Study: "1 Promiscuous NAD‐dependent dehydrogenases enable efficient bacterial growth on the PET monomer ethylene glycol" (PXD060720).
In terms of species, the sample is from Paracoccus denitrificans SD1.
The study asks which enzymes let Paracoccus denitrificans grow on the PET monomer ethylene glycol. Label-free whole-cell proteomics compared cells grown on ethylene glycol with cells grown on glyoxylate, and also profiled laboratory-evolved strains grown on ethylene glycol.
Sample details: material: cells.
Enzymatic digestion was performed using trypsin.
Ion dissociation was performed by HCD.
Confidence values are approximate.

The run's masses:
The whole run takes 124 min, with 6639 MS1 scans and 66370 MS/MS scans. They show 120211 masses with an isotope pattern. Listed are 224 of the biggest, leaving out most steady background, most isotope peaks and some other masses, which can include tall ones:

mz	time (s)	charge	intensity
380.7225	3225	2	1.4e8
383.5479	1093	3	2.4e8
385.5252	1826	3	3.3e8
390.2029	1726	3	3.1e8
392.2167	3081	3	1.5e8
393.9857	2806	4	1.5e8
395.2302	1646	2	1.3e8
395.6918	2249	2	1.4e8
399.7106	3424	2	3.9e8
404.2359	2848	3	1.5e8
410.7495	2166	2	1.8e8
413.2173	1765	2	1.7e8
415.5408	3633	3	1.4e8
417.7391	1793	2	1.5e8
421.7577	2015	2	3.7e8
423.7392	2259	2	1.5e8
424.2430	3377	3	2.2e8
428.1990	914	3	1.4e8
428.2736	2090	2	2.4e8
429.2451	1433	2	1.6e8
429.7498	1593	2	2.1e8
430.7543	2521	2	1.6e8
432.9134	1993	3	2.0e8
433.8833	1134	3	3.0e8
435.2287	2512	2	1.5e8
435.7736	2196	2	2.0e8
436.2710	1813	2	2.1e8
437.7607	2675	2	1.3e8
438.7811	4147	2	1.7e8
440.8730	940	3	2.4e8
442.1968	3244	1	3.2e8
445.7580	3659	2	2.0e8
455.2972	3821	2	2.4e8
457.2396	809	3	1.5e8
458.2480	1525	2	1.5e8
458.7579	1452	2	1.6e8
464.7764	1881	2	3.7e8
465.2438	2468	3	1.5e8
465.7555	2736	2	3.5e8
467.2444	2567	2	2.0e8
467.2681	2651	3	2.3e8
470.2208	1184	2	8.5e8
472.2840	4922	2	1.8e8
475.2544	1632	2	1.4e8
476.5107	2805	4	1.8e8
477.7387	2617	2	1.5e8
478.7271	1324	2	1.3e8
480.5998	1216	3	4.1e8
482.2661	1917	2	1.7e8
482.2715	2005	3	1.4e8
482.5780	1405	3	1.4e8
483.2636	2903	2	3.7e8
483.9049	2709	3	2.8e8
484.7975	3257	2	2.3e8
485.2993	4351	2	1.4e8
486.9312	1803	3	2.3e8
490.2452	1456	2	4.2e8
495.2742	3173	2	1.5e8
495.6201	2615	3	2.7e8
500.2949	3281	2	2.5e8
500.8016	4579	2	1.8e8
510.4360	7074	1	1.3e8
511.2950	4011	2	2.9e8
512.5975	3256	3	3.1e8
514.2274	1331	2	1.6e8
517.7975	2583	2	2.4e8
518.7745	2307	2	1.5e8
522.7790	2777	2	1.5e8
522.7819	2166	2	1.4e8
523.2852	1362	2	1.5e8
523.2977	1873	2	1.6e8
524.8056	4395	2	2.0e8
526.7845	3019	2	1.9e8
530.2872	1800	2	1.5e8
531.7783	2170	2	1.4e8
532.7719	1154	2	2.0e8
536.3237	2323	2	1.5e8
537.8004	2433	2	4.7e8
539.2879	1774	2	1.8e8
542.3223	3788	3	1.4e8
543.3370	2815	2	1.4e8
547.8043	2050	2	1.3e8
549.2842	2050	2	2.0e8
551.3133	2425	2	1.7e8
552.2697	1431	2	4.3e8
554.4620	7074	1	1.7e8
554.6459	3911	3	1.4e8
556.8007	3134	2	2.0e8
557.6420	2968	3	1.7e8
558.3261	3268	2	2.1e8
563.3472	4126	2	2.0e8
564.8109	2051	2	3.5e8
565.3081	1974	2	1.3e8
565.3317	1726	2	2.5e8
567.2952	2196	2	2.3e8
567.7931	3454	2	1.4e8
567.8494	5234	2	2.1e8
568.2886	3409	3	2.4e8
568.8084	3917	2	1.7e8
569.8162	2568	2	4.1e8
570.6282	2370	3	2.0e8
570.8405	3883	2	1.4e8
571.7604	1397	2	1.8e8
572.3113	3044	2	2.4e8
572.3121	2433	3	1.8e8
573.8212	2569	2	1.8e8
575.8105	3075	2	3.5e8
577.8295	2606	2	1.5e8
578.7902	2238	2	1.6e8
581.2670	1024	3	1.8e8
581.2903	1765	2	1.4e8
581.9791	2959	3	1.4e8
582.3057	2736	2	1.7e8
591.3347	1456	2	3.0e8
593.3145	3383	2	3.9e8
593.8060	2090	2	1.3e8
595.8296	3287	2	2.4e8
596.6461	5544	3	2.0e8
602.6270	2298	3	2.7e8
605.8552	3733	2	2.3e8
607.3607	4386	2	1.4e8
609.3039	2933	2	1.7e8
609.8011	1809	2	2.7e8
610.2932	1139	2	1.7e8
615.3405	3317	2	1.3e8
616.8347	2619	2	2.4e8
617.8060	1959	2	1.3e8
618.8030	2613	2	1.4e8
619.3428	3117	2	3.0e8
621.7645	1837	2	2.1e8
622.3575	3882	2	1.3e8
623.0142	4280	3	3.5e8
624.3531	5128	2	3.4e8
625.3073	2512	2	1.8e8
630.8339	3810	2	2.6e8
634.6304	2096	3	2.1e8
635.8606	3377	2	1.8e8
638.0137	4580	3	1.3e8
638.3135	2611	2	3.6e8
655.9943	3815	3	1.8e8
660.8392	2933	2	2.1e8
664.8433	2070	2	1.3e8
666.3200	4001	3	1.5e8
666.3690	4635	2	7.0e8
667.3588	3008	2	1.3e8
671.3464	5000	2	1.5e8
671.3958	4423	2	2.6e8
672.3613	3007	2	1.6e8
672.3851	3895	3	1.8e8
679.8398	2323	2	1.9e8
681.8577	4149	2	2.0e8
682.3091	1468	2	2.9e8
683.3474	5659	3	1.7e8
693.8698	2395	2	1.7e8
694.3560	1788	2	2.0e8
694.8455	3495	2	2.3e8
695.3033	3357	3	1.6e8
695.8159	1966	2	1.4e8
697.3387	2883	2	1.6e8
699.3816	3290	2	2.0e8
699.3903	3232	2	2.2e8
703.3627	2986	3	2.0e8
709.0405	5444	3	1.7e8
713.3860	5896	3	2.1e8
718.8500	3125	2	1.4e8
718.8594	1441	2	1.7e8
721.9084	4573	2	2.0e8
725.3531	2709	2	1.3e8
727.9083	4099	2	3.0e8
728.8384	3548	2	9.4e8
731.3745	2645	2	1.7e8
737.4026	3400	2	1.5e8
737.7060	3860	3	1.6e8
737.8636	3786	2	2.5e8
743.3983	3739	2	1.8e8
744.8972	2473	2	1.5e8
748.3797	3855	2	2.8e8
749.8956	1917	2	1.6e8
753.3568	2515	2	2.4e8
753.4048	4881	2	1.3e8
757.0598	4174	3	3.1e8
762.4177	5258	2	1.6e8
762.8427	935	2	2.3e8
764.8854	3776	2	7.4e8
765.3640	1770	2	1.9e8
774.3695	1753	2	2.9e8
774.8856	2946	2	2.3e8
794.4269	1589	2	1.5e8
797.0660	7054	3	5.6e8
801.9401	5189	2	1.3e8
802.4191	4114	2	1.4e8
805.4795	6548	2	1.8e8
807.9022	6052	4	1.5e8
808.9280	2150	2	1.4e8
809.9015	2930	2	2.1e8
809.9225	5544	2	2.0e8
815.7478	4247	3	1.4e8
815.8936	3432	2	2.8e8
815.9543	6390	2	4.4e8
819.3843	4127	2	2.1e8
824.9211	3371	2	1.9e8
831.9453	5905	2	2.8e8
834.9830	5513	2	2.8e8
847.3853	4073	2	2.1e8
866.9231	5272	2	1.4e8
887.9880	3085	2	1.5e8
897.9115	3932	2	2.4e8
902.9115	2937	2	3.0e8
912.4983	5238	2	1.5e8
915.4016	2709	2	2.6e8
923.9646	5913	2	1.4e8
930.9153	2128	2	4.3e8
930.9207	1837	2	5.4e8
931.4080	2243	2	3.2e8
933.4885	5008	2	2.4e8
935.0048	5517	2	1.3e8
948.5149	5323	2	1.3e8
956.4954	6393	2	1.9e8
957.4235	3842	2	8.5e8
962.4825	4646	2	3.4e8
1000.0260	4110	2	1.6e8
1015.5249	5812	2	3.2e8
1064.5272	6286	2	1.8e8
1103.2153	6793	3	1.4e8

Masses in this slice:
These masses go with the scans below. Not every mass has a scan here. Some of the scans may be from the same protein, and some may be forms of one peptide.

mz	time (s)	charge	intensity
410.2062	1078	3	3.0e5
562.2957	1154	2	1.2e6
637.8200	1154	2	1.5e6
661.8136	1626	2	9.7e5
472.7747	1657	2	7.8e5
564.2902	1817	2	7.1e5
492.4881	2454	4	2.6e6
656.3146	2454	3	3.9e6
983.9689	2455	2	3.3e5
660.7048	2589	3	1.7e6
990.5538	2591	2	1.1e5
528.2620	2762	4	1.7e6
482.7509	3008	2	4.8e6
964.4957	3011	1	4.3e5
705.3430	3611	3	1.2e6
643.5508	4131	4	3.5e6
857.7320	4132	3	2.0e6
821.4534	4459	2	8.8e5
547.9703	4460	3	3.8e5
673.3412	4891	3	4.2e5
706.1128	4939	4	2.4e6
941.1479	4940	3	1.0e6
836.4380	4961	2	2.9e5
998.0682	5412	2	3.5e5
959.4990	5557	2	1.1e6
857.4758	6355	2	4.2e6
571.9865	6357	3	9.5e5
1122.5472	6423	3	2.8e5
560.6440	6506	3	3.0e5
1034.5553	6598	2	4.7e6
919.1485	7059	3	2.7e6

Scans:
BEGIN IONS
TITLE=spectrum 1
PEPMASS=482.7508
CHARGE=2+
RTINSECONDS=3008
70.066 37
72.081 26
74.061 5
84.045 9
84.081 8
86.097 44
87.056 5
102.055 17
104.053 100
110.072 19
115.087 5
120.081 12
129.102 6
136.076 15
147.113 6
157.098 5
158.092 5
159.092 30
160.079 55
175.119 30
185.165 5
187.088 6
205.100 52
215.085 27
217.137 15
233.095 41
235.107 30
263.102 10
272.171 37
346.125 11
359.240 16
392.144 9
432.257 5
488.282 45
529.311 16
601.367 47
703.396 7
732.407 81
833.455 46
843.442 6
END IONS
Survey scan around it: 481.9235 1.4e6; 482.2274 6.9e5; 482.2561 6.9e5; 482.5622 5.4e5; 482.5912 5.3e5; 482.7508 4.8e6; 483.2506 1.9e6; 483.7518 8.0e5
Matches:
1. MTMIEAIR [99%]
Fragment ions: imm. M (104.05) | y_6 (732.41) | a_2 (205.10) | y_5 (601.37) | y_7 (833.46) | y_4 (488.28) | imm. L/I (86.10) | b_2 (233.10) | y_1 (175.12) | b_2-H2O (215.09) | imm. E (102.06) | y_3 (359.24) | b_3-H2O (346.13) | imm. E-H2O (84.05) | imm. T (74.06) | y_1-NH3 (158.09)

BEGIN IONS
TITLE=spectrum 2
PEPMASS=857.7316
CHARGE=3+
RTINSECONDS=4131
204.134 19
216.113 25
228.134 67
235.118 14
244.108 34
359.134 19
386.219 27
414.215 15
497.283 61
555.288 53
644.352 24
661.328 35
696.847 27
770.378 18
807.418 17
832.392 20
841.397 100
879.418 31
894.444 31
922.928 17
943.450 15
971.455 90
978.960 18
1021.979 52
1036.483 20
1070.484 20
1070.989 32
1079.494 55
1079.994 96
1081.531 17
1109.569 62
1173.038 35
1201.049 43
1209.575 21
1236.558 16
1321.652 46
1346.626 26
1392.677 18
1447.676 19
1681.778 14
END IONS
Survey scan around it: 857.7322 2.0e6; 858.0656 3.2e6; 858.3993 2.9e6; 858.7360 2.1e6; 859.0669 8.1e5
Matches:
1. VAGWDTPYPHTHEWSYFPGPAR [99%]
Fragment ions: y_14++ (841.40) | y_18++ isotope (1079.99) | y_16++ (971.46) | b_3 (228.13) | y_5 (497.28) | y_18++ (1079.49) | y_17++ (1021.98) | y_20++ (1201.05) | GW internal (244.11) | y_18-NH3++ (1070.99) | y_8 (894.44) | a_4 (386.22) | y_11 (1346.63) | GW-CO internal (216.11) | y_6 (644.35) | y_10 (1209.58) | y_14-H2O++ (832.39) | y_18-H2O++ (1070.48) | y_12 (1447.68) | GWD internal (359.13) | y_15++ (922.93) | y_7 (807.42) | y_21++ (1236.56) | b_4 (414.22) | PH internal (235.12) | y_14 (1681.78)

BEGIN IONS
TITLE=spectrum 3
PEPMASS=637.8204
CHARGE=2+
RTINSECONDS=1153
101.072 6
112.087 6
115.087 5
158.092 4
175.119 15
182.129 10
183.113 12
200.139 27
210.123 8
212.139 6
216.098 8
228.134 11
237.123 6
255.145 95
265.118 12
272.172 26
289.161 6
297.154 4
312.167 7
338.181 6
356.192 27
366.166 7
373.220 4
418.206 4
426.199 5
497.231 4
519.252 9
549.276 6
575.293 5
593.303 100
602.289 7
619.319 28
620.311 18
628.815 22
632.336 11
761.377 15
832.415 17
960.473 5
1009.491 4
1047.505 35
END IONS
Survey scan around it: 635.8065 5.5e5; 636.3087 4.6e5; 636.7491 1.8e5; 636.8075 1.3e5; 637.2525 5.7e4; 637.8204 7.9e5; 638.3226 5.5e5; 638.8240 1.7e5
Matches:
1. QVSQAELTENR [99%]
Fragment ions: y_9 (1047.51) | a_2 (200.14) | prec-H2O++ (628.82) | y_7 (832.42) | y_1 (175.12) | y_6 (761.38) | b_2 (228.13) | y_5 (632.34) | y_4 (519.25) | b_2-H2O (210.12) | imm. R-NH3 (112.09) | y_2 (289.16) | a_1 (101.07) | b_4-NH3 (426.20) | y_8 (960.47) | y_3 (418.21) | b_5-NH3 (497.23) | y_1-NH3 (158.09) | b_3-H2O (297.15)

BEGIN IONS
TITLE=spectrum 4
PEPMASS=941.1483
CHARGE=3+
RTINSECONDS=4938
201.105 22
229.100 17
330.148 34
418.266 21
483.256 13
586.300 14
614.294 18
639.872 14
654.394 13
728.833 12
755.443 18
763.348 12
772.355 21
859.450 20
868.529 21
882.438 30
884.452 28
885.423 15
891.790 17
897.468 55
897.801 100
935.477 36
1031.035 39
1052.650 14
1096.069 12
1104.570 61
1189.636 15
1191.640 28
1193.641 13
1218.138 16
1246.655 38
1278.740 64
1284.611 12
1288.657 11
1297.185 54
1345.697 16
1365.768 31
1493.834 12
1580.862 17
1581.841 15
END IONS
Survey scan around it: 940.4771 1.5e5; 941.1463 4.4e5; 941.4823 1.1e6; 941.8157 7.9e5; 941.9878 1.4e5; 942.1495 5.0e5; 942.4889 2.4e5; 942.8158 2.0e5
Matches:
1. MPTGGGIFGGQTHSQSPEALLTHVTGLK [99%]
Fragment ions: y_27+++ isotope (897.80) | y_12 (1278.74) | y_21++ (1104.57) | y_27+++ (897.47) | y_26++ (1297.19) | y_20++ (1031.04) | y_25++ (1246.66) | prec-NH3+++ (935.48) | b_3 (330.15) | y_13 (1365.77) | a_2 (201.11) | y_8 (868.53) | y_4 (418.27) | b_16++ (772.36) | y_16++ (859.45) | b_7 (614.29) | y_7 (755.44) | b_2 (229.10) | y_15 (1580.86) | y_27++ (1345.70) | y_24++ (1218.14) | y_23++ (1189.64) | a_7 (586.30) | y_12++ (639.87) | y_10 (1052.65) | y_6 (654.39) | PTGGGI internal (483.26) | y_14 (1493.83) | y_21-NH3++ (1096.07) | b_16-H2O++ (763.35) | b_15++ (728.83) | y_26-NH3++ (1288.66)

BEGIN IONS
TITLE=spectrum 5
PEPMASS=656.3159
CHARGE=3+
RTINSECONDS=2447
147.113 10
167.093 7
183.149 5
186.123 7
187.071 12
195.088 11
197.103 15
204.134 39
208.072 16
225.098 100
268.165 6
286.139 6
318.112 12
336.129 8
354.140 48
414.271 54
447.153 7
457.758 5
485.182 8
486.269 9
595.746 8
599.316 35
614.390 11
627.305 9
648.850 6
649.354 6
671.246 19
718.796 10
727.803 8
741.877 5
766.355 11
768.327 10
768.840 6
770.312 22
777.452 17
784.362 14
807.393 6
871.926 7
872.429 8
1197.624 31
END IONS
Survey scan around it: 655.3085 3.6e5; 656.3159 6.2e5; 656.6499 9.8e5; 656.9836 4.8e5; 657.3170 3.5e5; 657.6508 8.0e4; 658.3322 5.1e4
Matches:
1. SHEMGEVPEGHYTVPLGK [99%]
Fragment ions: b_2 (225.10) | y_4 (414.27) | b_3 (354.14) | y_2 (204.13) | y_11++ (599.32) | y_11 (1197.62) | b_7 (770.31) | b_6 (671.25) | y_7 (777.45) | a_2 (197.10) | GE internal (187.07) | EMG internal (318.11) | GH internal (195.09) | y_6 (614.39) | b_13-H2O++ (718.80) | b_14-H2O++ (768.33) | y_1 (147.11) | y_17+++ (627.31) | y_9++ (486.27) | y_16++ isotope (872.43) | b_13++ (727.80) | b_6++ (336.13) | b_4 (485.18) | b_11++ (595.75) | y_2-H2O (186.12) | EMGE internal (447.15) | y_16++ (871.93) | GH-CO internal (167.09) | y_12++ isotope (649.35) | GEV internal (286.14) | y_12++ (648.85) | PLG internal (268.17) | y_8++ (457.76) | y_14++ (741.88)

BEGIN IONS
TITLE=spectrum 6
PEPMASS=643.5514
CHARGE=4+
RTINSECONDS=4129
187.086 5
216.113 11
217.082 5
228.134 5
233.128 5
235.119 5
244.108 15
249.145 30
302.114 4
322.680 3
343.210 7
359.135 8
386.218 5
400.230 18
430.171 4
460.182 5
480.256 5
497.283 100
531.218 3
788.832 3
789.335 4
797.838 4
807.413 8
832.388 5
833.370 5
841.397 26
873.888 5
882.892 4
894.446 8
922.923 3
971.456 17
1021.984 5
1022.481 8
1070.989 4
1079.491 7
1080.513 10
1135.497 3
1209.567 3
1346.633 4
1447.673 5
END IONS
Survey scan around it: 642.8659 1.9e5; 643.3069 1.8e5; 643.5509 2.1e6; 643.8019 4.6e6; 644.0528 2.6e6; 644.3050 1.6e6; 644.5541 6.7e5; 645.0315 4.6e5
The same neutral mass as scan 2, in a different charge state and at about the same time. Recurring here: that scan's y_10, y_11, y_12, y_14++, y_15++, y_16++, y_17++ and y_18++.
Matches:
1. VAGWDTPYPHTHEWSYFPGPAR [99%]
Fragment ions: y_5 (497.28) | y_5++ (249.15) | y_14++ (841.40) | y_4 (400.23) | y_16++ (971.46) | GW internal (244.11) | GW-CO internal (216.11) | GWD internal (359.14) | y_8 (894.45) | y_7 (807.41) | y_17++ isotope (1022.48) | y_18++ (1079.49) | y_3 (343.21) | PH internal (235.12) | y_14-H2O++ (832.39) | y_5-NH3 (480.26) | y_17++ (1021.98) | b_15-H2O++ (873.89) | b_3 (228.13) | DT internal (217.08) | GWDT internal (460.18) | y_12 (1447.67) | b_15++ (882.89) | y_11 (1346.63) | AGWD internal (430.17) | WD internal (302.11) | y_10 (1209.57) | y_6++ (322.68) | y_15++ (922.92)

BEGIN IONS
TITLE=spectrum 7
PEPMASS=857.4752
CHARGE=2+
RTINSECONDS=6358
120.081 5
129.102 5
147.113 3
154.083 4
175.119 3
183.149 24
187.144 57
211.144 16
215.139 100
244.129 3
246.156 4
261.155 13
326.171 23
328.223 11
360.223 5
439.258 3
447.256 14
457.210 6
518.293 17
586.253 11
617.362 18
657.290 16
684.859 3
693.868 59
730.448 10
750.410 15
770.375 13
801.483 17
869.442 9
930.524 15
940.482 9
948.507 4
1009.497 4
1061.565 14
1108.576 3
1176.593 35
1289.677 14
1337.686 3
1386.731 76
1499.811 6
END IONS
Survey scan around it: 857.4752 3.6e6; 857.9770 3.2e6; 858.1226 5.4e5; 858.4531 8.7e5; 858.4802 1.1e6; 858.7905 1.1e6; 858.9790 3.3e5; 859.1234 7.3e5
Matches:
1. TLLPLDMEAIVASVNK [99%]
Fragment ions: b_2 (215.14) | y_13 (1386.73) | y_13++ (693.87) | a_2 (187.14) | y_11 (1176.59) | LP-CO internal (183.15) | PLD internal (326.17) | y_6 (617.36) | y_5 (518.29) | y_8 (801.48) | PLDMEA internal (657.29) | LP internal (211.14) | y_14++ (750.41) | y_9 (930.52) | y_10 (1061.57) | y_12 (1289.68) | y_4 (447.26) | y_2 (261.16) | PLDME internal (586.25) | b_3 (328.22) | y_7 (730.45) | y_14 (1499.81) | PLDM internal (457.21) | y_1-H2O (129.10) | y_3 (360.22) | y_1 (147.11) | LPLD internal (439.26) | y_2-NH3 (244.13) | y_13-H2O++ (684.86)

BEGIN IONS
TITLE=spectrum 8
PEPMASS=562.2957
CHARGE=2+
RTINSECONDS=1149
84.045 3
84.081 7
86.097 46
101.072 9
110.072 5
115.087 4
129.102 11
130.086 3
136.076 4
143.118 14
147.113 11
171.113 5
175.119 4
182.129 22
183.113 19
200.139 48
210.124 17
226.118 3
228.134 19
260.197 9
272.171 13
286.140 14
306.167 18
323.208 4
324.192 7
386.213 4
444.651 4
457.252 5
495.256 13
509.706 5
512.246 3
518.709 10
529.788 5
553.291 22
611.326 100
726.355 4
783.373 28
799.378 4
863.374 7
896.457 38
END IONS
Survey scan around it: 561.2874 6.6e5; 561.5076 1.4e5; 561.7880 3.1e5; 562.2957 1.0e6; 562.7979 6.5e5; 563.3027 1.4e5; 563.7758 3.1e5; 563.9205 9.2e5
Matches:
1. QVLGDPQNPR [99%]
Fragment ions: y_5 (611.33) | a_2 (200.14) | imm. L/I (86.10) | y_8 (896.46) | y_7 (783.37) | prec-H2O++ (553.29) | b_2 (228.13) | y_5++ (306.17) | b_2-H2O (210.12) | LG-CO internal (143.12) | LGD internal (286.14) | y_2 (272.17) | b_5-H2O (495.26) | a_1 (101.07) | b_3-NH3 (324.19) | LG internal (171.11) | y_6 (726.36) | y_3 (386.21) | y_1 (175.12) | b_3-H2O (323.21) | imm. Q-NH3 (84.05) | PQ internal (226.12)

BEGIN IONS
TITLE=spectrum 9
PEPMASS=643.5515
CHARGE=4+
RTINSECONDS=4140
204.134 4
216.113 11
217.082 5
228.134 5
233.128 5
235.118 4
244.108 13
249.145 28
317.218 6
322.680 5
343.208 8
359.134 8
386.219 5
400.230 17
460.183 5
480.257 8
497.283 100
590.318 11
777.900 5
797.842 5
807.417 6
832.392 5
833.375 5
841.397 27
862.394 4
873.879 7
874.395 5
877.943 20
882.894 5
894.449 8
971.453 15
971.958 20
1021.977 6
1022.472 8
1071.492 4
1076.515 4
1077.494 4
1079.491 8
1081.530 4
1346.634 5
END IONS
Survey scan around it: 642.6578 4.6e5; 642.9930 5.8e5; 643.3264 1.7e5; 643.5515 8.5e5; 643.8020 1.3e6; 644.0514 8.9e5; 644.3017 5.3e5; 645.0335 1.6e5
Same precursor as scan 6 and at about the same time. Recurring here: that scan's y_6++, y_7, y_8, y_11, y_14++, y_16++, y_17++ and y_18++.
Matches:
1. VAGWDTPYPHTHEWSYFPGPAR [99%]
Fragment ions: y_5 (497.28) | y_5++ (249.15) | y_14++ (841.40) | y_16++ isotope (971.96) | y_4 (400.23) | y_16++ (971.45) | GW internal (244.11) | GW-CO internal (216.11) | GWD internal (359.13) | y_8 (894.45) | y_17++ isotope (1022.47) | y_3 (343.21) | y_18++ (1079.49) | y_5-NH3 (480.26) | b_15-H2O++ (873.88) | y_7 (807.42) | y_17++ (1021.98) | b_3 (228.13) | y_14-H2O++ (832.39) | y_6++ (322.68) | y_11 (1346.63) | DT internal (217.08) | b_15++ (882.89) | GWDT internal (460.18) | PH internal (235.12)

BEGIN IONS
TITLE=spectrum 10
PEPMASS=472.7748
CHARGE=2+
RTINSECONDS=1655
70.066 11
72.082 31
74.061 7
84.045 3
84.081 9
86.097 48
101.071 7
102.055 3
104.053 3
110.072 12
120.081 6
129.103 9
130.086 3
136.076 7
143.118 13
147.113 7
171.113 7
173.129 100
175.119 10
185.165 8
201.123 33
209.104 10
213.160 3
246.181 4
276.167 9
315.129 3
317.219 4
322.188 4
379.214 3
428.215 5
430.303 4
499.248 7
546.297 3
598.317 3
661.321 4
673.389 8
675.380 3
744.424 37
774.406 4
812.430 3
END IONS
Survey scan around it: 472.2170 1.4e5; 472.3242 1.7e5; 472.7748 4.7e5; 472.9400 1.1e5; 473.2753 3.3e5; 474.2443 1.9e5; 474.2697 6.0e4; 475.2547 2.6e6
Matches:
1. TVAGADLAVK [99%]
Fragment ions: a_2 (173.13) | imm. L/I (86.10) | y_8 (744.42) | b_2 (201.12) | imm. V (72.08) | VA-CO internal (143.12) | y_1-H2O (129.10) | imm. K-NH3 (84.08) | y_7 (673.39) | VA internal (171.11) | a_1 (74.06) | y_1 (147.11) | y_4 (430.30) | y_2 (246.18) | y_3 (317.22) | y_1-NH3 (130.09) | AGAD internal (315.13)

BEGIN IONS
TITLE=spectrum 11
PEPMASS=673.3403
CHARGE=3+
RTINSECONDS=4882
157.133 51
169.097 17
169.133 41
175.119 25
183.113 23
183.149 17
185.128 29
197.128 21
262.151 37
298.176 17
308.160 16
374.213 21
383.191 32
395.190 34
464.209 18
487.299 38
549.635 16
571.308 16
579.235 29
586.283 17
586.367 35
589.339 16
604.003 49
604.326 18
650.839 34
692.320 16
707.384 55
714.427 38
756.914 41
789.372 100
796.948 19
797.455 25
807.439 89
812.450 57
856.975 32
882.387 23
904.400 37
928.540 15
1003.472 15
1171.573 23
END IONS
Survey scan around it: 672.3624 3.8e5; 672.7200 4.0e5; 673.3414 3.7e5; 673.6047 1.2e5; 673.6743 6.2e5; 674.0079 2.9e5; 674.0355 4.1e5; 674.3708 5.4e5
Matches: no peptide assigned

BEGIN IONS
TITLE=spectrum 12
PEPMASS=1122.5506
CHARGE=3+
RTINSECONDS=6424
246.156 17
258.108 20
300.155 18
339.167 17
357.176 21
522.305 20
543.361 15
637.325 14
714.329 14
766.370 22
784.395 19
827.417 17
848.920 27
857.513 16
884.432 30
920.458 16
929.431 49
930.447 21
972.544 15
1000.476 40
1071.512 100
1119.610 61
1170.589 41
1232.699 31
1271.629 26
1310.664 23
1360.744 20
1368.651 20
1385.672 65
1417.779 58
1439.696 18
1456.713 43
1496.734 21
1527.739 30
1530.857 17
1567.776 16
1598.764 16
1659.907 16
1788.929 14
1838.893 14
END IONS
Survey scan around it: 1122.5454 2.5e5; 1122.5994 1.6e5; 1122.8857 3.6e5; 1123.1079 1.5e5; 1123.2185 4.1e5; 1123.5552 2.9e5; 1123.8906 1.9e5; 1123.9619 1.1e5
Matches:
1. LDALGAAQADRDLWAEAAAANTVAAYEDYLAR [99%]
Fragment ions: y_9 (1071.51) | y_12 (1385.67) | y_7 (929.43) | y_13 (1456.71) | y_10 (1170.59) | y_8 (1000.48) | y_14 (1527.74) | b_17++ (884.43) | b_16++ (848.92) | y_11 (1271.63) | b_13 (1310.66) | y_6 (766.37) | b_14 (1496.73) | y_4 (522.31) | y_12-NH3 (1368.65) | b_15++ (784.40) | b_3 (300.16) | y_13-NH3 (1439.70) | y_2 (246.16) | y_15 (1598.76) | b_15 (1567.78) | b_18 (1838.89) | y_5 (637.33)
Further peaks fit a co-eluting peptide: EQVVEELGQIFDASGVVVVAR/2 at m/z 1122.59, with b_2 (258.11) | b_3 (357.18) | y_5 (543.36) | b_6 (714.33) | b_7 (827.42) | y_9 (857.51) | y_10 (972.54) | y_11 (1119.61) | y_12 (1232.70) | y_14 (1417.78) | y_15 (1530.86) | y_16 (1659.91)

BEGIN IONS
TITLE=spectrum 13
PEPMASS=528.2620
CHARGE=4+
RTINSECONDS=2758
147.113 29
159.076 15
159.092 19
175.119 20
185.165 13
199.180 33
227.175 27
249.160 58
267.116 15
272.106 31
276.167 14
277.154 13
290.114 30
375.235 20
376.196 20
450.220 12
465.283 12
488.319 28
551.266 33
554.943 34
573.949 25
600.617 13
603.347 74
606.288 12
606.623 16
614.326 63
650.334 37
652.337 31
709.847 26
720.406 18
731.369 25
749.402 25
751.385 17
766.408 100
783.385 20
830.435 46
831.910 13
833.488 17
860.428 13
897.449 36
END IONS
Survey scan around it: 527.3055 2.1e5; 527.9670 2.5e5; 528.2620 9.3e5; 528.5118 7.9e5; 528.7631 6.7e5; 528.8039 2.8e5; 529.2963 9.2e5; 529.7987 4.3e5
Matches:
1. LYNGPFDGHHDRPVTAWK [90%]
Fragment ions: a_2 (249.16) | y_14+++ (554.94) | y_11++ (652.34) | y_1 (147.11) | y_12++ (709.85) | y_15+++ (573.95) | y_13++ (783.39) | imm. W (159.09) | y_14++ (831.91) | b_2 (277.15) | y_15++ (860.43)
Further peaks fit a co-eluting peptide: ITHLPTGIVVTSSEK/3 at m/z 527.97, with y_4 (450.22) | b_4 (465.28) | y_5 (551.27) | y_6 (650.33) | b_7 (720.41) | y_7 (749.40) | b_8 (833.49)

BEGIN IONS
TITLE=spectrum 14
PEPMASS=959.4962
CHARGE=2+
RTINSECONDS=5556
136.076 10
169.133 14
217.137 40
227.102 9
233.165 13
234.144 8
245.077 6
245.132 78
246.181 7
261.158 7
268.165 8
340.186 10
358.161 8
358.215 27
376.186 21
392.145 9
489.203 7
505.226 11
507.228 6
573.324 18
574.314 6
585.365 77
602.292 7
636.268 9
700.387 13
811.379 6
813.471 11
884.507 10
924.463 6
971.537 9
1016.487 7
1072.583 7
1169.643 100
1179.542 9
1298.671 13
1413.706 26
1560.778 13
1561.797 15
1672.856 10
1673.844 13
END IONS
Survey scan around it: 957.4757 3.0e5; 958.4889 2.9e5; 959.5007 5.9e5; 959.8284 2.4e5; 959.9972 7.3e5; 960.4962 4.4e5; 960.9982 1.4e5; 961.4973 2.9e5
Matches:
1. LMLFDEPTSALDPEIVK [99%]
Fragment ions: y_11 (1169.64) | b_2 (245.13) | y_5 (585.37) | a_2 (217.14) | b_3 (358.22) | y_13 (1413.71) | LFD internal (376.19) | y_14 (1560.78) | y_15 (1673.84) | y_6 (700.39) | LF-CO internal (233.17) | y_12 (1298.67) | y_7 (813.47) | LFDE internal (505.23) | y_8 (884.51) | PEI internal (340.19) | EP internal (227.10) | y_9 (971.54) | FDE internal (392.15) | y_2 (246.18) | LF internal (261.16) | b_5-H2O (602.29) | y_10 (1072.58) | DE internal (245.08) | MLFD internal (507.23)

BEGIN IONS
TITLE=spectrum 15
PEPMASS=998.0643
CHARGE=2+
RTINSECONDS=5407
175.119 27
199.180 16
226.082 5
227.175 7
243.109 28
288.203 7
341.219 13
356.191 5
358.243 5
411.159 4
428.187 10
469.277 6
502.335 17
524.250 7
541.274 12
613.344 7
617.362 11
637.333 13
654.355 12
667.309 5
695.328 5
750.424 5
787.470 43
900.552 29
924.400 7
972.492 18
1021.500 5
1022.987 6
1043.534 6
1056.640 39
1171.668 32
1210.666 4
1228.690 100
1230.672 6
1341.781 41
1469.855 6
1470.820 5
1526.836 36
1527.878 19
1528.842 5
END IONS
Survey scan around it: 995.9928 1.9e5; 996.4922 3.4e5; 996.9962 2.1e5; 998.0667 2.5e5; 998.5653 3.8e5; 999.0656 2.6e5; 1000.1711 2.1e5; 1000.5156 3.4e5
Matches:
1. LINQGQLGN[Deamidated]GVIGLDTIIR [99%]
Fragment ions: y_12 (1228.69) | y_7 (787.47) | y_13 (1341.78) | y_10 (1056.64) | y_11 (1171.67) | y_8 (900.55) | NQ internal (243.11) | y_1 (175.12) | y_4 (502.34) | a_2 (199.18) | b_3 (341.22) | b_6-NH3 (637.33) | b_6 (654.36) | y_5 (617.36) | NQGQ internal (428.19) | y_2 (288.20) | b_2 (227.18) | b_4 (469.28) | INQ internal (356.19)

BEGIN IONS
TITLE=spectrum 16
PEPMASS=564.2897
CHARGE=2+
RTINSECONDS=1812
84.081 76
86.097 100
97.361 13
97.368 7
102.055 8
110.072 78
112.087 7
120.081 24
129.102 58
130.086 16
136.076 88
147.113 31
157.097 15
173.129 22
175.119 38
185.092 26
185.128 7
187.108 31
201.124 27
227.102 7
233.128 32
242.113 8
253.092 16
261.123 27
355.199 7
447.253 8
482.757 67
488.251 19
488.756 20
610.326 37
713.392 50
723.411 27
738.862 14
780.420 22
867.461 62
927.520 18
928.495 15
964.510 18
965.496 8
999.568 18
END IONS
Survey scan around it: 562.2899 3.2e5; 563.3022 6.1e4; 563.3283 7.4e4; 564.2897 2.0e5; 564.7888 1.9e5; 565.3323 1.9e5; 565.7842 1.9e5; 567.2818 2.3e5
Matches:
1. YPSGIYSAAAK [99%]
Fragment ions: imm. L/I (86.10) | imm. Y (136.08) | imm. K-NH3 (84.08) | y_10++ (482.76) | y_9 (867.46) | y_1-H2O (129.10) | y_6 (610.33) | a_2 (233.13) | y_1 (147.11) | y_7 (723.41) | b_2 (261.12) | y_2-NH3 (201.12) | PS internal (185.09) | y_8 (780.42) | y_10 (964.51) | y_1-NH3 (130.09) | PS-CO internal (157.10) | PSG internal (242.11) | y_5 (447.25) | PSGI internal (355.20)

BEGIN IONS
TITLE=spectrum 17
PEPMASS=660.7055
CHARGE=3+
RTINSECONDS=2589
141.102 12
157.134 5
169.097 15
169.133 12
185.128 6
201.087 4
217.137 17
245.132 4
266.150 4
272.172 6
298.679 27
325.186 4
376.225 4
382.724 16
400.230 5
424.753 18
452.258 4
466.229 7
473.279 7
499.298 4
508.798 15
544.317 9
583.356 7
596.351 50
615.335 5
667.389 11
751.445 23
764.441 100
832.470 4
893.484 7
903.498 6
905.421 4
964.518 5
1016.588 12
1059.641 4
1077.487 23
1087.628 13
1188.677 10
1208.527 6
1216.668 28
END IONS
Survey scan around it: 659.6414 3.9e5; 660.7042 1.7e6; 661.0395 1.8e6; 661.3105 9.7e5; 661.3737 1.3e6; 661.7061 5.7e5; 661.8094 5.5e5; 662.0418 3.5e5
Matches:
1. LAELRPAPPAAEPAPVQPR [99%]
Fragment ions: y_7 (764.44) | y_5 (596.35) | b_12 (1216.67) | y_5++ (298.68) | b_7 (751.45) | b_8++ (424.75) | y_7++ (382.72) | b_10++ (508.80) | PA internal (169.10) | b_11 (1087.63) | b_10 (1016.59) | PA-CO internal (141.10) | y_6 (667.39) | a_12 (1188.68) | b_11++ (544.32) | PPAAE internal (466.23) | b_9++ (473.28) | b_5 (583.36) | y_8 (893.48) | y_2 (272.17) | b_18++ (903.50) | b_2 (185.13) | y_3 (400.23) | y_9 (964.52) | y_12++ (615.34) | a_2 (157.13) | AE internal (201.09) | y_4 (499.30) | b_7++ (376.23) | PAP internal (266.15) | PVQ internal (325.19)

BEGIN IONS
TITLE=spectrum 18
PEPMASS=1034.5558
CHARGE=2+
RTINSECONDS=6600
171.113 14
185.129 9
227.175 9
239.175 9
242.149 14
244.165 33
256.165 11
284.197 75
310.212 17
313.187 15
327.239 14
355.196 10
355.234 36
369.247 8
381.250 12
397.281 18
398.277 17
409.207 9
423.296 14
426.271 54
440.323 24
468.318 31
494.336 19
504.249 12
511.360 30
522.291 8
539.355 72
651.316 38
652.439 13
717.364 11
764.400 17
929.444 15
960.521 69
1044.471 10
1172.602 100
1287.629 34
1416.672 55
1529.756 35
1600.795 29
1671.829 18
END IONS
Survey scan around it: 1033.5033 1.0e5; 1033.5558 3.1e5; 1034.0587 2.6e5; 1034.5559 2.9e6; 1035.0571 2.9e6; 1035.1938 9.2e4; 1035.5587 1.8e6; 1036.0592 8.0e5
Matches:
1. GLLLAAIEDPDPVIFMEPK [99%]
Fragment ions: y_10 (1172.60) | b_3 (284.20) | b_6 (539.36) | y_8 (960.52) | y_12 (1416.67) | y_5 (651.32) | y_13 (1529.76) | y_11 (1287.63) | y_2 (244.17) | b_5 (468.32) | a_6 (511.36) | y_14 (1600.80) | a_5 (440.32) | b_4 (397.28) | y_15 (1671.83) | y_6 (764.40) | PVI internal (310.21) | b_2 (171.11) | b_7 (652.44) | y_4 (504.25) | LAA internal (256.17) | PVIFME internal (717.36) | y_3-H2O (355.20) | PDPV internal (409.21) | LA internal (185.13) | LL internal (227.18) | PDPVI internal (522.29) | LLAA internal (369.25)

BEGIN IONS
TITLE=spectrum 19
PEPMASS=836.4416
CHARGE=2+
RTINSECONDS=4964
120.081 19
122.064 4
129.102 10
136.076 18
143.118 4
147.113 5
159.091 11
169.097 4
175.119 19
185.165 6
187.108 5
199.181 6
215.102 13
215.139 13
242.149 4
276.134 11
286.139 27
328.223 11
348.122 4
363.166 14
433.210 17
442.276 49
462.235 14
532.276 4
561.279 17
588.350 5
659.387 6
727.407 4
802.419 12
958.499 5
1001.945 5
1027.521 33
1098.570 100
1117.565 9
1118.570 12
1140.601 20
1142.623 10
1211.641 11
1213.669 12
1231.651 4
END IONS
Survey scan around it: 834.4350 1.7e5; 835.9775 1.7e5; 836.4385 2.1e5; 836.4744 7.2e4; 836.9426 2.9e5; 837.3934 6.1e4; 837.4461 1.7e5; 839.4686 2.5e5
Matches:
1. DVAFVIGGADGIDPGLR [99%]
Fragment ions: y_4 (442.28) | y_11 (1027.52) | b_3 (286.14) | y_12 (1140.60) | y_1 (175.12) | imm. F (120.08) | b_4 (433.21) | b_2 (215.10) | a_2 (187.11) | b_5 (532.28) | y_7 (727.41)

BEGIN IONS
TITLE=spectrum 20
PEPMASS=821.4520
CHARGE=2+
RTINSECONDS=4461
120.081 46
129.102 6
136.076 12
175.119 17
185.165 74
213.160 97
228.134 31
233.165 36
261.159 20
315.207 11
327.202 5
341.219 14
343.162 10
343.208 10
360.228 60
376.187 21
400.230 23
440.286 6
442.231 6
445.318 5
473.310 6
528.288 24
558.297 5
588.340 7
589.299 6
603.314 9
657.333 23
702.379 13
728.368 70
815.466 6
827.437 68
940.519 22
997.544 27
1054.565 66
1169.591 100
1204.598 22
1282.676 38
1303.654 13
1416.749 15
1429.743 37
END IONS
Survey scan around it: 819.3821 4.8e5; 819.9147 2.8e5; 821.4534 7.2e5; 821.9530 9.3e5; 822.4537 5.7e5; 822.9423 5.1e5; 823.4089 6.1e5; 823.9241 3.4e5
Matches:
1. VIFLDGGLVAEQGPAR [99%]
Fragment ions: y_12 (1169.59) | b_2 (213.16) | a_2 (185.17) | y_7 (728.37) | y_8 (827.44) | y_11 (1054.57) | b_3 (360.23) | imm. F (120.08) | y_13 (1282.68) | y_14 (1429.74) | IF-CO internal (233.17) | y_10 (997.54) | y_5 (528.29) | y_6 (657.33) | y_4 (400.23) | y_9 (940.52) | FLD internal (376.19) | IF internal (261.16) | y_1 (175.12) | b_7 (702.38) | y_3 (343.21) | LDGG internal (343.16) | b_5 (588.34) | b_4 (473.31) | b_8 (815.47) | a_4 (445.32) | GGLV internal (327.20)
Further peaks fit a co-eluting peptide: VQLVGDDLFVTNPAR/2 at m/z 822.44, with b_2 (228.13) | b_3 (341.22) | b_4 (440.29) | y_5 (558.30) | y_11 (1204.60) | y_13 (1416.75)

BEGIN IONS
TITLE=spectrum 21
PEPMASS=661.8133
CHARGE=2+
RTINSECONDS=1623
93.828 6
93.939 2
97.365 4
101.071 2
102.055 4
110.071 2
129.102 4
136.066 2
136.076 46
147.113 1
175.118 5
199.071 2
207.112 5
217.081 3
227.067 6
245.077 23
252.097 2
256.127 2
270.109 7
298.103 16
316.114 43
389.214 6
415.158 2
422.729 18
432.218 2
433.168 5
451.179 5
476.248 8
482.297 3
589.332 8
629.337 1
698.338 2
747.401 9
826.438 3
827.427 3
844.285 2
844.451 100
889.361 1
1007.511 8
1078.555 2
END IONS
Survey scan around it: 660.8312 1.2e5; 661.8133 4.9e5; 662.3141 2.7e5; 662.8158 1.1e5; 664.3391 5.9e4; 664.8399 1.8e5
Matches:
1. EDAYPSALSGGQK [99%]
Fragment ions: y_9 (844.45) | imm. Y (136.08) | b_3 (316.11) | b_2 (245.08) | y_9++ (422.73) | b_3-H2O (298.10) | y_8 (747.40) | y_5 (476.25) | y_6 (589.33) | y_10 (1007.51) | b_2-H2O (227.07) | y_4 (389.21) | y_1-H2O (129.10) | a_1 (102.06) | a_2 (217.08) | y_9-NH3 (827.43) | y_9-H2O (826.44) | y_11 (1078.56) | PSA internal (256.13) | imm. Q (101.07) | y_1 (147.11)

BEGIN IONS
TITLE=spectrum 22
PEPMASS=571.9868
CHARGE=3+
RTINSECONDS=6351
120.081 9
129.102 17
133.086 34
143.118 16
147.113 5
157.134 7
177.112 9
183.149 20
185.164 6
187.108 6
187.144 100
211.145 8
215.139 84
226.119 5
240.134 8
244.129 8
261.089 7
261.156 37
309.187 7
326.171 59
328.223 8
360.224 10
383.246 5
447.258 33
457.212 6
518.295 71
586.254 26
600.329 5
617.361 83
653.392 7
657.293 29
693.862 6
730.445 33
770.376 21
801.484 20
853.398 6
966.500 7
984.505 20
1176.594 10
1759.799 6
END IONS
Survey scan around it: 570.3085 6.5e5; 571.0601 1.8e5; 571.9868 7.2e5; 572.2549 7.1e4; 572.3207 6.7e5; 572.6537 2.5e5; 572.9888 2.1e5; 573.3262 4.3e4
Same neutral mass as scan 7, at another charge and at about the same time. Shared peaks include scan 7's y_3, y_4, y_5, y_6, y_7, y_8, y_11 and y_13++.
Matches:
1. TLLPLDMEAIVASVNK [99%]
Fragment ions: a_2 (187.14) | b_2 (215.14) | y_6 (617.36) | y_5 (518.30) | PLD internal (326.17) | y_2 (261.16) | y_7 (730.45) | y_4 (447.26) | PLDMEA internal (657.29) | PLDME internal (586.25) | y_8 (801.48) | LP-CO internal (183.15) | b_9 (984.51) | y_1-H2O (129.10) | y_11 (1176.59) | y_3 (360.22) | b_3 (328.22) | y_2-NH3 (244.13) | LP internal (211.15) | b_9-H2O (966.50) | y_6++ (309.19) | ME internal (261.09) | b_6 (653.39) | SV internal (187.11) | y_13++ (693.86) | PLDM internal (457.21) | y_6-NH3 (600.33) | y_1 (147.11)

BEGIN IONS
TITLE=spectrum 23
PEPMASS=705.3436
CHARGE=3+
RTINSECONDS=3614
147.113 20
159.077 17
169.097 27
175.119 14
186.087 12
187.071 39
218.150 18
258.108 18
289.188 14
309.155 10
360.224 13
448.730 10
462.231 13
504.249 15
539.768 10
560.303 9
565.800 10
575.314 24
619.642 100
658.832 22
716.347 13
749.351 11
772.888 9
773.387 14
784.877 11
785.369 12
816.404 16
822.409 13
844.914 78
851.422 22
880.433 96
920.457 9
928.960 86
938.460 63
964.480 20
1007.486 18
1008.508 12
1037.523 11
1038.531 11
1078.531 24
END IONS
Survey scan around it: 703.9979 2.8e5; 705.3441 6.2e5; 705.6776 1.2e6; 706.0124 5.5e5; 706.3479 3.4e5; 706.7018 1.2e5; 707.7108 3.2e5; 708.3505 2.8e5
Matches:
1. ADAPAGSLDADRDLWAEAAAK [99%]
Fragment ions: y_18+++ (619.64) | y_17++ (880.43) | y_18++ (928.96) | y_16++ (844.91) | b_2 (187.07) | AP internal (169.10) | y_12++ (658.83) | y_1 (147.11) | y_19++ (964.48) | y_2 (218.15) | b_3 (258.11) | a_2 (159.08) | y_15++ (816.40) | y_3 (289.19) | y_14++ isotope (773.39) | y_4 (360.22) | y_13++ (716.35) | y_10++ (565.80) | y_14++ (772.89) | y_6 (560.30)
Further peaks fit a co-eluting peptide: ANISHLADGQAVSFEIETGR/3 at m/z 705.69, with y_1 (175.12) | b_2 (186.09) | y_4 (462.23) | y_5 (575.31) | b_8 (822.41) | y_7 (851.42) | y_8 (938.46) | b_10 (1007.49) | y_9 (1037.52) | b_11 (1078.53)

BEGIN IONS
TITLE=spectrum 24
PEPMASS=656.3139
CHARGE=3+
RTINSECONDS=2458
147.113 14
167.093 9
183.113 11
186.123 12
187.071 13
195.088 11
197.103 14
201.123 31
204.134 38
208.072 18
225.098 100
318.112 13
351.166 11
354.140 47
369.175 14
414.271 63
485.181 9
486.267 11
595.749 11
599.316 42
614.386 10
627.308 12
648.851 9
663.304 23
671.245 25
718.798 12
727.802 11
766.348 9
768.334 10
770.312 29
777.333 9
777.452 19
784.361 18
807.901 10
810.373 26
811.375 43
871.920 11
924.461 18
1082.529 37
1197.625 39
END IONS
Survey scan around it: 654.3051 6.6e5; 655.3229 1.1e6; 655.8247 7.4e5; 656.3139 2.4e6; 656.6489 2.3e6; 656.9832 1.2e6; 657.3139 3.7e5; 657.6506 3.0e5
Same precursor as scan 5 and at about the same time. Recurring here: scan 5's y_6, y_7, y_9++, y_11, y_11++, y_12++, y_16++ and y_17+++.
Matches:
1. SHEMGEVPEGHYTVPLGK [99%]
Fragment ions: b_2 (225.10) | y_4 (414.27) | b_3 (354.14) | y_11++ (599.32) | y_11 (1197.63) | y_2 (204.13) | TV internal (201.12) | b_7 (770.31) | b_6 (671.25) | y_7 (777.45) | y_1 (147.11) | a_2 (197.10) | EMG internal (318.11) | GE internal (187.07) | b_13-H2O++ (718.80) | y_2-H2O (186.12) | y_17+++ (627.31) | b_13++ (727.80) | GH internal (195.09) | TV-H2O internal (183.11) | b_11++ (595.75) | y_16++ (871.92) | y_9++ (486.27) | b_14-H2O++ (768.33) | y_6 (614.39) | y_12++ (648.85) | GH-CO internal (167.09) | b_4 (485.18) | b_14++ (777.33)

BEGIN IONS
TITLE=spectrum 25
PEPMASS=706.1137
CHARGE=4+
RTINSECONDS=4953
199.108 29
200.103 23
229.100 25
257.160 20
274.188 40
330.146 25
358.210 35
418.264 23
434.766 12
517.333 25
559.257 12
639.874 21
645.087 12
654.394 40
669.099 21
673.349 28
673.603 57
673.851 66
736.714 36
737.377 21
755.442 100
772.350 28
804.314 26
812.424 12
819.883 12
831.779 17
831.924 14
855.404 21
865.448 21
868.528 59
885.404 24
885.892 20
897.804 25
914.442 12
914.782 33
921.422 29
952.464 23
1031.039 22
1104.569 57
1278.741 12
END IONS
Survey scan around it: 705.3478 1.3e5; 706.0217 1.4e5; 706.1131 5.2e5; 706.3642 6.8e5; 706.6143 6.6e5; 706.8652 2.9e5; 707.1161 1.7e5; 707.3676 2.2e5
Same neutral mass as scan 4, at another charge and at about the same time. Recurring here: scan 4's y_4, y_6, y_7, y_8, y_12, y_12++, y_20++ and y_21++.
Matches:
1. MPTGGGIFGGQTHSQSPEALLTHVTGLK [90%]
Fragment ions: y_7 (755.44) | y_27++++ 2nd isotope (673.85) | y_8 (868.53) | y_27++++ isotope (673.60) | y_21++ (1104.57) | y_6 (654.39) | y_21+++ (736.71) | PT internal (199.11) | y_27++++ (673.35) | b_16++ (772.35) | y_5 (517.33) | b_2 (229.10) | b_3 (330.15) | b_18++ (885.40) | y_4 (418.26) | y_20++ (1031.04) | y_12++ (639.87) | y_8++ (434.77) | y_24+++ (812.42) | y_12 (1278.74)

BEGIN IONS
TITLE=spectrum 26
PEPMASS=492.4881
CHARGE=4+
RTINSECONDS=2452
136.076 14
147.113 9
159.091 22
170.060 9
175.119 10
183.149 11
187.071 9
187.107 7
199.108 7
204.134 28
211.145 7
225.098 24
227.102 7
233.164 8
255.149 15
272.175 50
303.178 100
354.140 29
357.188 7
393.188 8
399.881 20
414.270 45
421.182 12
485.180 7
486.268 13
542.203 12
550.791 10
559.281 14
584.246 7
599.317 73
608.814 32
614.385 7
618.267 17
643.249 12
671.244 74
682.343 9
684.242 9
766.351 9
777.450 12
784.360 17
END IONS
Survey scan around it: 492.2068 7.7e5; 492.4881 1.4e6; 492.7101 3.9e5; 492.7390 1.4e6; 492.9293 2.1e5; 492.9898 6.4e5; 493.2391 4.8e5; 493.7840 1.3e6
Same neutral mass as scan 5, at another charge and at about the same time. The peaks in common include that scan's b_6, y_1, y_2, y_4, y_6, y_7, y_9++ and y_11++.
Matches:
1. SHEMGEVPEGHYTVPLGK [99%]
Fragment ions: b_6 (671.24) | y_11++ (599.32) | y_4 (414.27) | b_3 (354.14) | y_2 (204.13) | b_2 (225.10) | y_11+++ (399.88) | imm. Y (136.08) | y_9++ (486.27) | b_5 (542.20) | a_6 (643.25) | y_7 (777.45) | PEGH internal (421.18) | PL-CO internal (183.15) | y_10++ (550.79) | y_1 (147.11) | GE internal (187.07) | PE internal (227.10) | b_4 (485.18) | PL internal (211.15) | y_2-NH3 (187.11) | PEGHY internal (584.25) | PE-CO internal (199.11) | y_6 (614.39)

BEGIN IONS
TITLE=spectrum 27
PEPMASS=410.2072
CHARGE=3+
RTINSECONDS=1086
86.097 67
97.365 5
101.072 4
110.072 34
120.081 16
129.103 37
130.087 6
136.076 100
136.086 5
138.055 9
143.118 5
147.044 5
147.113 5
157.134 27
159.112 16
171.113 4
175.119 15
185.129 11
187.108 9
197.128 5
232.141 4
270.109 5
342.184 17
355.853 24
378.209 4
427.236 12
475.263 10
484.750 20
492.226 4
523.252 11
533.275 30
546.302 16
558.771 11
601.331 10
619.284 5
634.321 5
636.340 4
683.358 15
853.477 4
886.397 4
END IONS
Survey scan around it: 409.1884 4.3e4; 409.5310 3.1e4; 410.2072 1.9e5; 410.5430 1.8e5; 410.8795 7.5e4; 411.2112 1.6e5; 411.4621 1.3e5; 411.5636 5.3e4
Matches:
1. YPDGIHAQTAR [99%]
Fragment ions: imm. Y (136.08) | imm. L/I (86.10) | imm. H (110.07) | y_10++ (533.28) | y_10+++ (355.85) | y_9++ (484.75) | y_6++ (342.18) | y_5 (546.30) | y_1 (175.12) | y_6 (683.36) | y_8++ (427.24) | y_4 (475.26) | GI-CO internal (143.12) | PDG internal (270.11) | b_9++ (492.23) | imm. Q (101.07) | GI internal (171.11)

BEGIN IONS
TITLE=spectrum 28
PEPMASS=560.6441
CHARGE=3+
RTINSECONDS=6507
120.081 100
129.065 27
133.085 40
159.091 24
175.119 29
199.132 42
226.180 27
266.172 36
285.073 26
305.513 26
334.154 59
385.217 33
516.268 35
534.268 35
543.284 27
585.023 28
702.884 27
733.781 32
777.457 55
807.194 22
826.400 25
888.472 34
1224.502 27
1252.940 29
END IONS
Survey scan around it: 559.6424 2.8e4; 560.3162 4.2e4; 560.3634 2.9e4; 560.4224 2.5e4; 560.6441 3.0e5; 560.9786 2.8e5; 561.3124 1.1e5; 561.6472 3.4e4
Matches: not identified

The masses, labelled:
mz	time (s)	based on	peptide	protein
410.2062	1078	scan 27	YPDGIHAQTAR	Peptidoglycan-binding domain 1 protein (A1BBB0)
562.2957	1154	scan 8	QVLGDPQNPR	Amino acid ABC transporter ATP-binding protein, PAAT family (A1B164)
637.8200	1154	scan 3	QVSQAELTENR	Peptidoglycan-binding domain 1 protein (A1BBB0)
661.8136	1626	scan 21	EDAYPSALSGGQK	Amino acid ABC transporter ATP-binding protein, PAAT family (A1B164)
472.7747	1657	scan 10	TVAGADLAVK	Peptidoglycan-binding domain 1 protein (A1BBB0)
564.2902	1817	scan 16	YPSGIYSAAAK	Peptidoglycan-binding domain 1 protein (A1BBB0)
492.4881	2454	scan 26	SHEMGEVPEGHYTVPLGK	3-methyl-2-oxobutanoate dehydrogenase (2-methylpropanoyl-transferring) (A1BBC5)
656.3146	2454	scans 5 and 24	SHEMGEVPEGHYTVPLGK	3-methyl-2-oxobutanoate dehydrogenase (2-methylpropanoyl-transferring) (A1BBC5)
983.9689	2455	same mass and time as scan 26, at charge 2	SHEMGEVPEGHYTVPLGK	3-methyl-2-oxobutanoate dehydrogenase (2-methylpropanoyl-transferring) (A1BBC5)
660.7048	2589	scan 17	LAELRPAPPAAEPAPVQPR	Peptidoglycan-binding domain 1 protein (A1BBB0)
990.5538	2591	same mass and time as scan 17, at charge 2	LAELRPAPPAAEPAPVQPR	Peptidoglycan-binding domain 1 protein (A1BBB0)
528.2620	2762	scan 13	LYNGPFDGHHDRPVTAWK	3-methyl-2-oxobutanoate dehydrogenase (2-methylpropanoyl-transferring) (A1BBC5)
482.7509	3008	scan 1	MTMIEAIR	3-methyl-2-oxobutanoate dehydrogenase (2-methylpropanoyl-transferring) (A1BBC5)
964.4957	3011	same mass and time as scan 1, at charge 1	MTMIEAIR	3-methyl-2-oxobutanoate dehydrogenase (2-methylpropanoyl-transferring) (A1BBC5)
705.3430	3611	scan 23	ADAPAGSLDADRDLWAEAAAK	Peptidoglycan-binding domain 1 protein (A1BBB0)
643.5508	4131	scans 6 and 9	VAGWDTPYPHTHEWSYFPGPAR	3-methyl-2-oxobutanoate dehydrogenase (2-methylpropanoyl-transferring) (A1BBC5)
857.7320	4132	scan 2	VAGWDTPYPHTHEWSYFPGPAR	3-methyl-2-oxobutanoate dehydrogenase (2-methylpropanoyl-transferring) (A1BBC5)
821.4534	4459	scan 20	VIFLDGGLVAEQGPAR	Amino acid ABC transporter ATP-binding protein, PAAT family (A1B164)
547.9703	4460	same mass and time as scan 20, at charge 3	VIFLDGGLVAEQGPAR	Amino acid ABC transporter ATP-binding protein, PAAT family (A1B164)
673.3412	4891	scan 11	no label	-
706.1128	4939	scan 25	MPTGGGIFGGQTHSQSPEALLTHVTGLK	3-methyl-2-oxobutanoate dehydrogenase (2-methylpropanoyl-transferring) (A1BBC5)
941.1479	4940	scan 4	MPTGGGIFGGQTHSQSPEALLTHVTGLK	3-methyl-2-oxobutanoate dehydrogenase (2-methylpropanoyl-transferring) (A1BBC5)
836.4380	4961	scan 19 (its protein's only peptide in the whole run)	DVAFVIGGADGIDPGLR	rlmH (rests on one peptide)
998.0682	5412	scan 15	LINQGQLGN[Deamidated]GVIGLDTIIR	Peptidoglycan-binding domain 1 protein (A1BBB0)
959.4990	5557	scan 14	LMLFDEPTSALDPEIVK	Amino acid ABC transporter ATP-binding protein, PAAT family (A1B164)
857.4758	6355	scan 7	TLLPLDMEAIVASVNK	3-methyl-2-oxobutanoate dehydrogenase (2-methylpropanoyl-transferring) (A1BBC5)
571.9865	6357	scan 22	TLLPLDMEAIVASVNK	3-methyl-2-oxobutanoate dehydrogenase (2-methylpropanoyl-transferring) (A1BBC5)
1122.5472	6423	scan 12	LDALGAAQADRDLWAEAAAANTVAAYEDYLAR	Peptidoglycan-binding domain 1 protein (A1BBB0)
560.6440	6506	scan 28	no label	-
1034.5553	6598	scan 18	GLLLAAIEDPDPVIFMEPK	3-methyl-2-oxobutanoate dehydrogenase (2-methylpropanoyl-transferring) (A1BBC5)
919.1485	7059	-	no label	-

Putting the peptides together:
- Scans 1, 2, 4, 5, 6, 7, 9, 13, 18, 22, 24, 25 and 26: 7 peptides of 3-methyl-2-oxobutanoate dehydrogenase (2-methylpropanoyl-transferring) (Pden_4758, A1BBC5). These scans cover residues 4-11, 117-144, 156-174, 176-211, 251-266 and 305-326 of its 338 residues.
- Scans 3, 10, 12, 15, 16, 17, 23 and 27: 8 peptides of Peptidoglycan-binding domain 1 protein (Pden_4743, A1BBB0). These scans cover residues 92-101, 254-274, 287-297, 300-331, 345-363, 378-388, 486-496 and 551-569 of its 573 residues.
- Scans 8, 14, 20 and 21: 4 peptides of Amino acid ABC transporter ATP-binding protein, PAAT family (Pden_1150, A1B164). These scans cover residues 128-140, 155-171 and 204-229 of its 251 residues.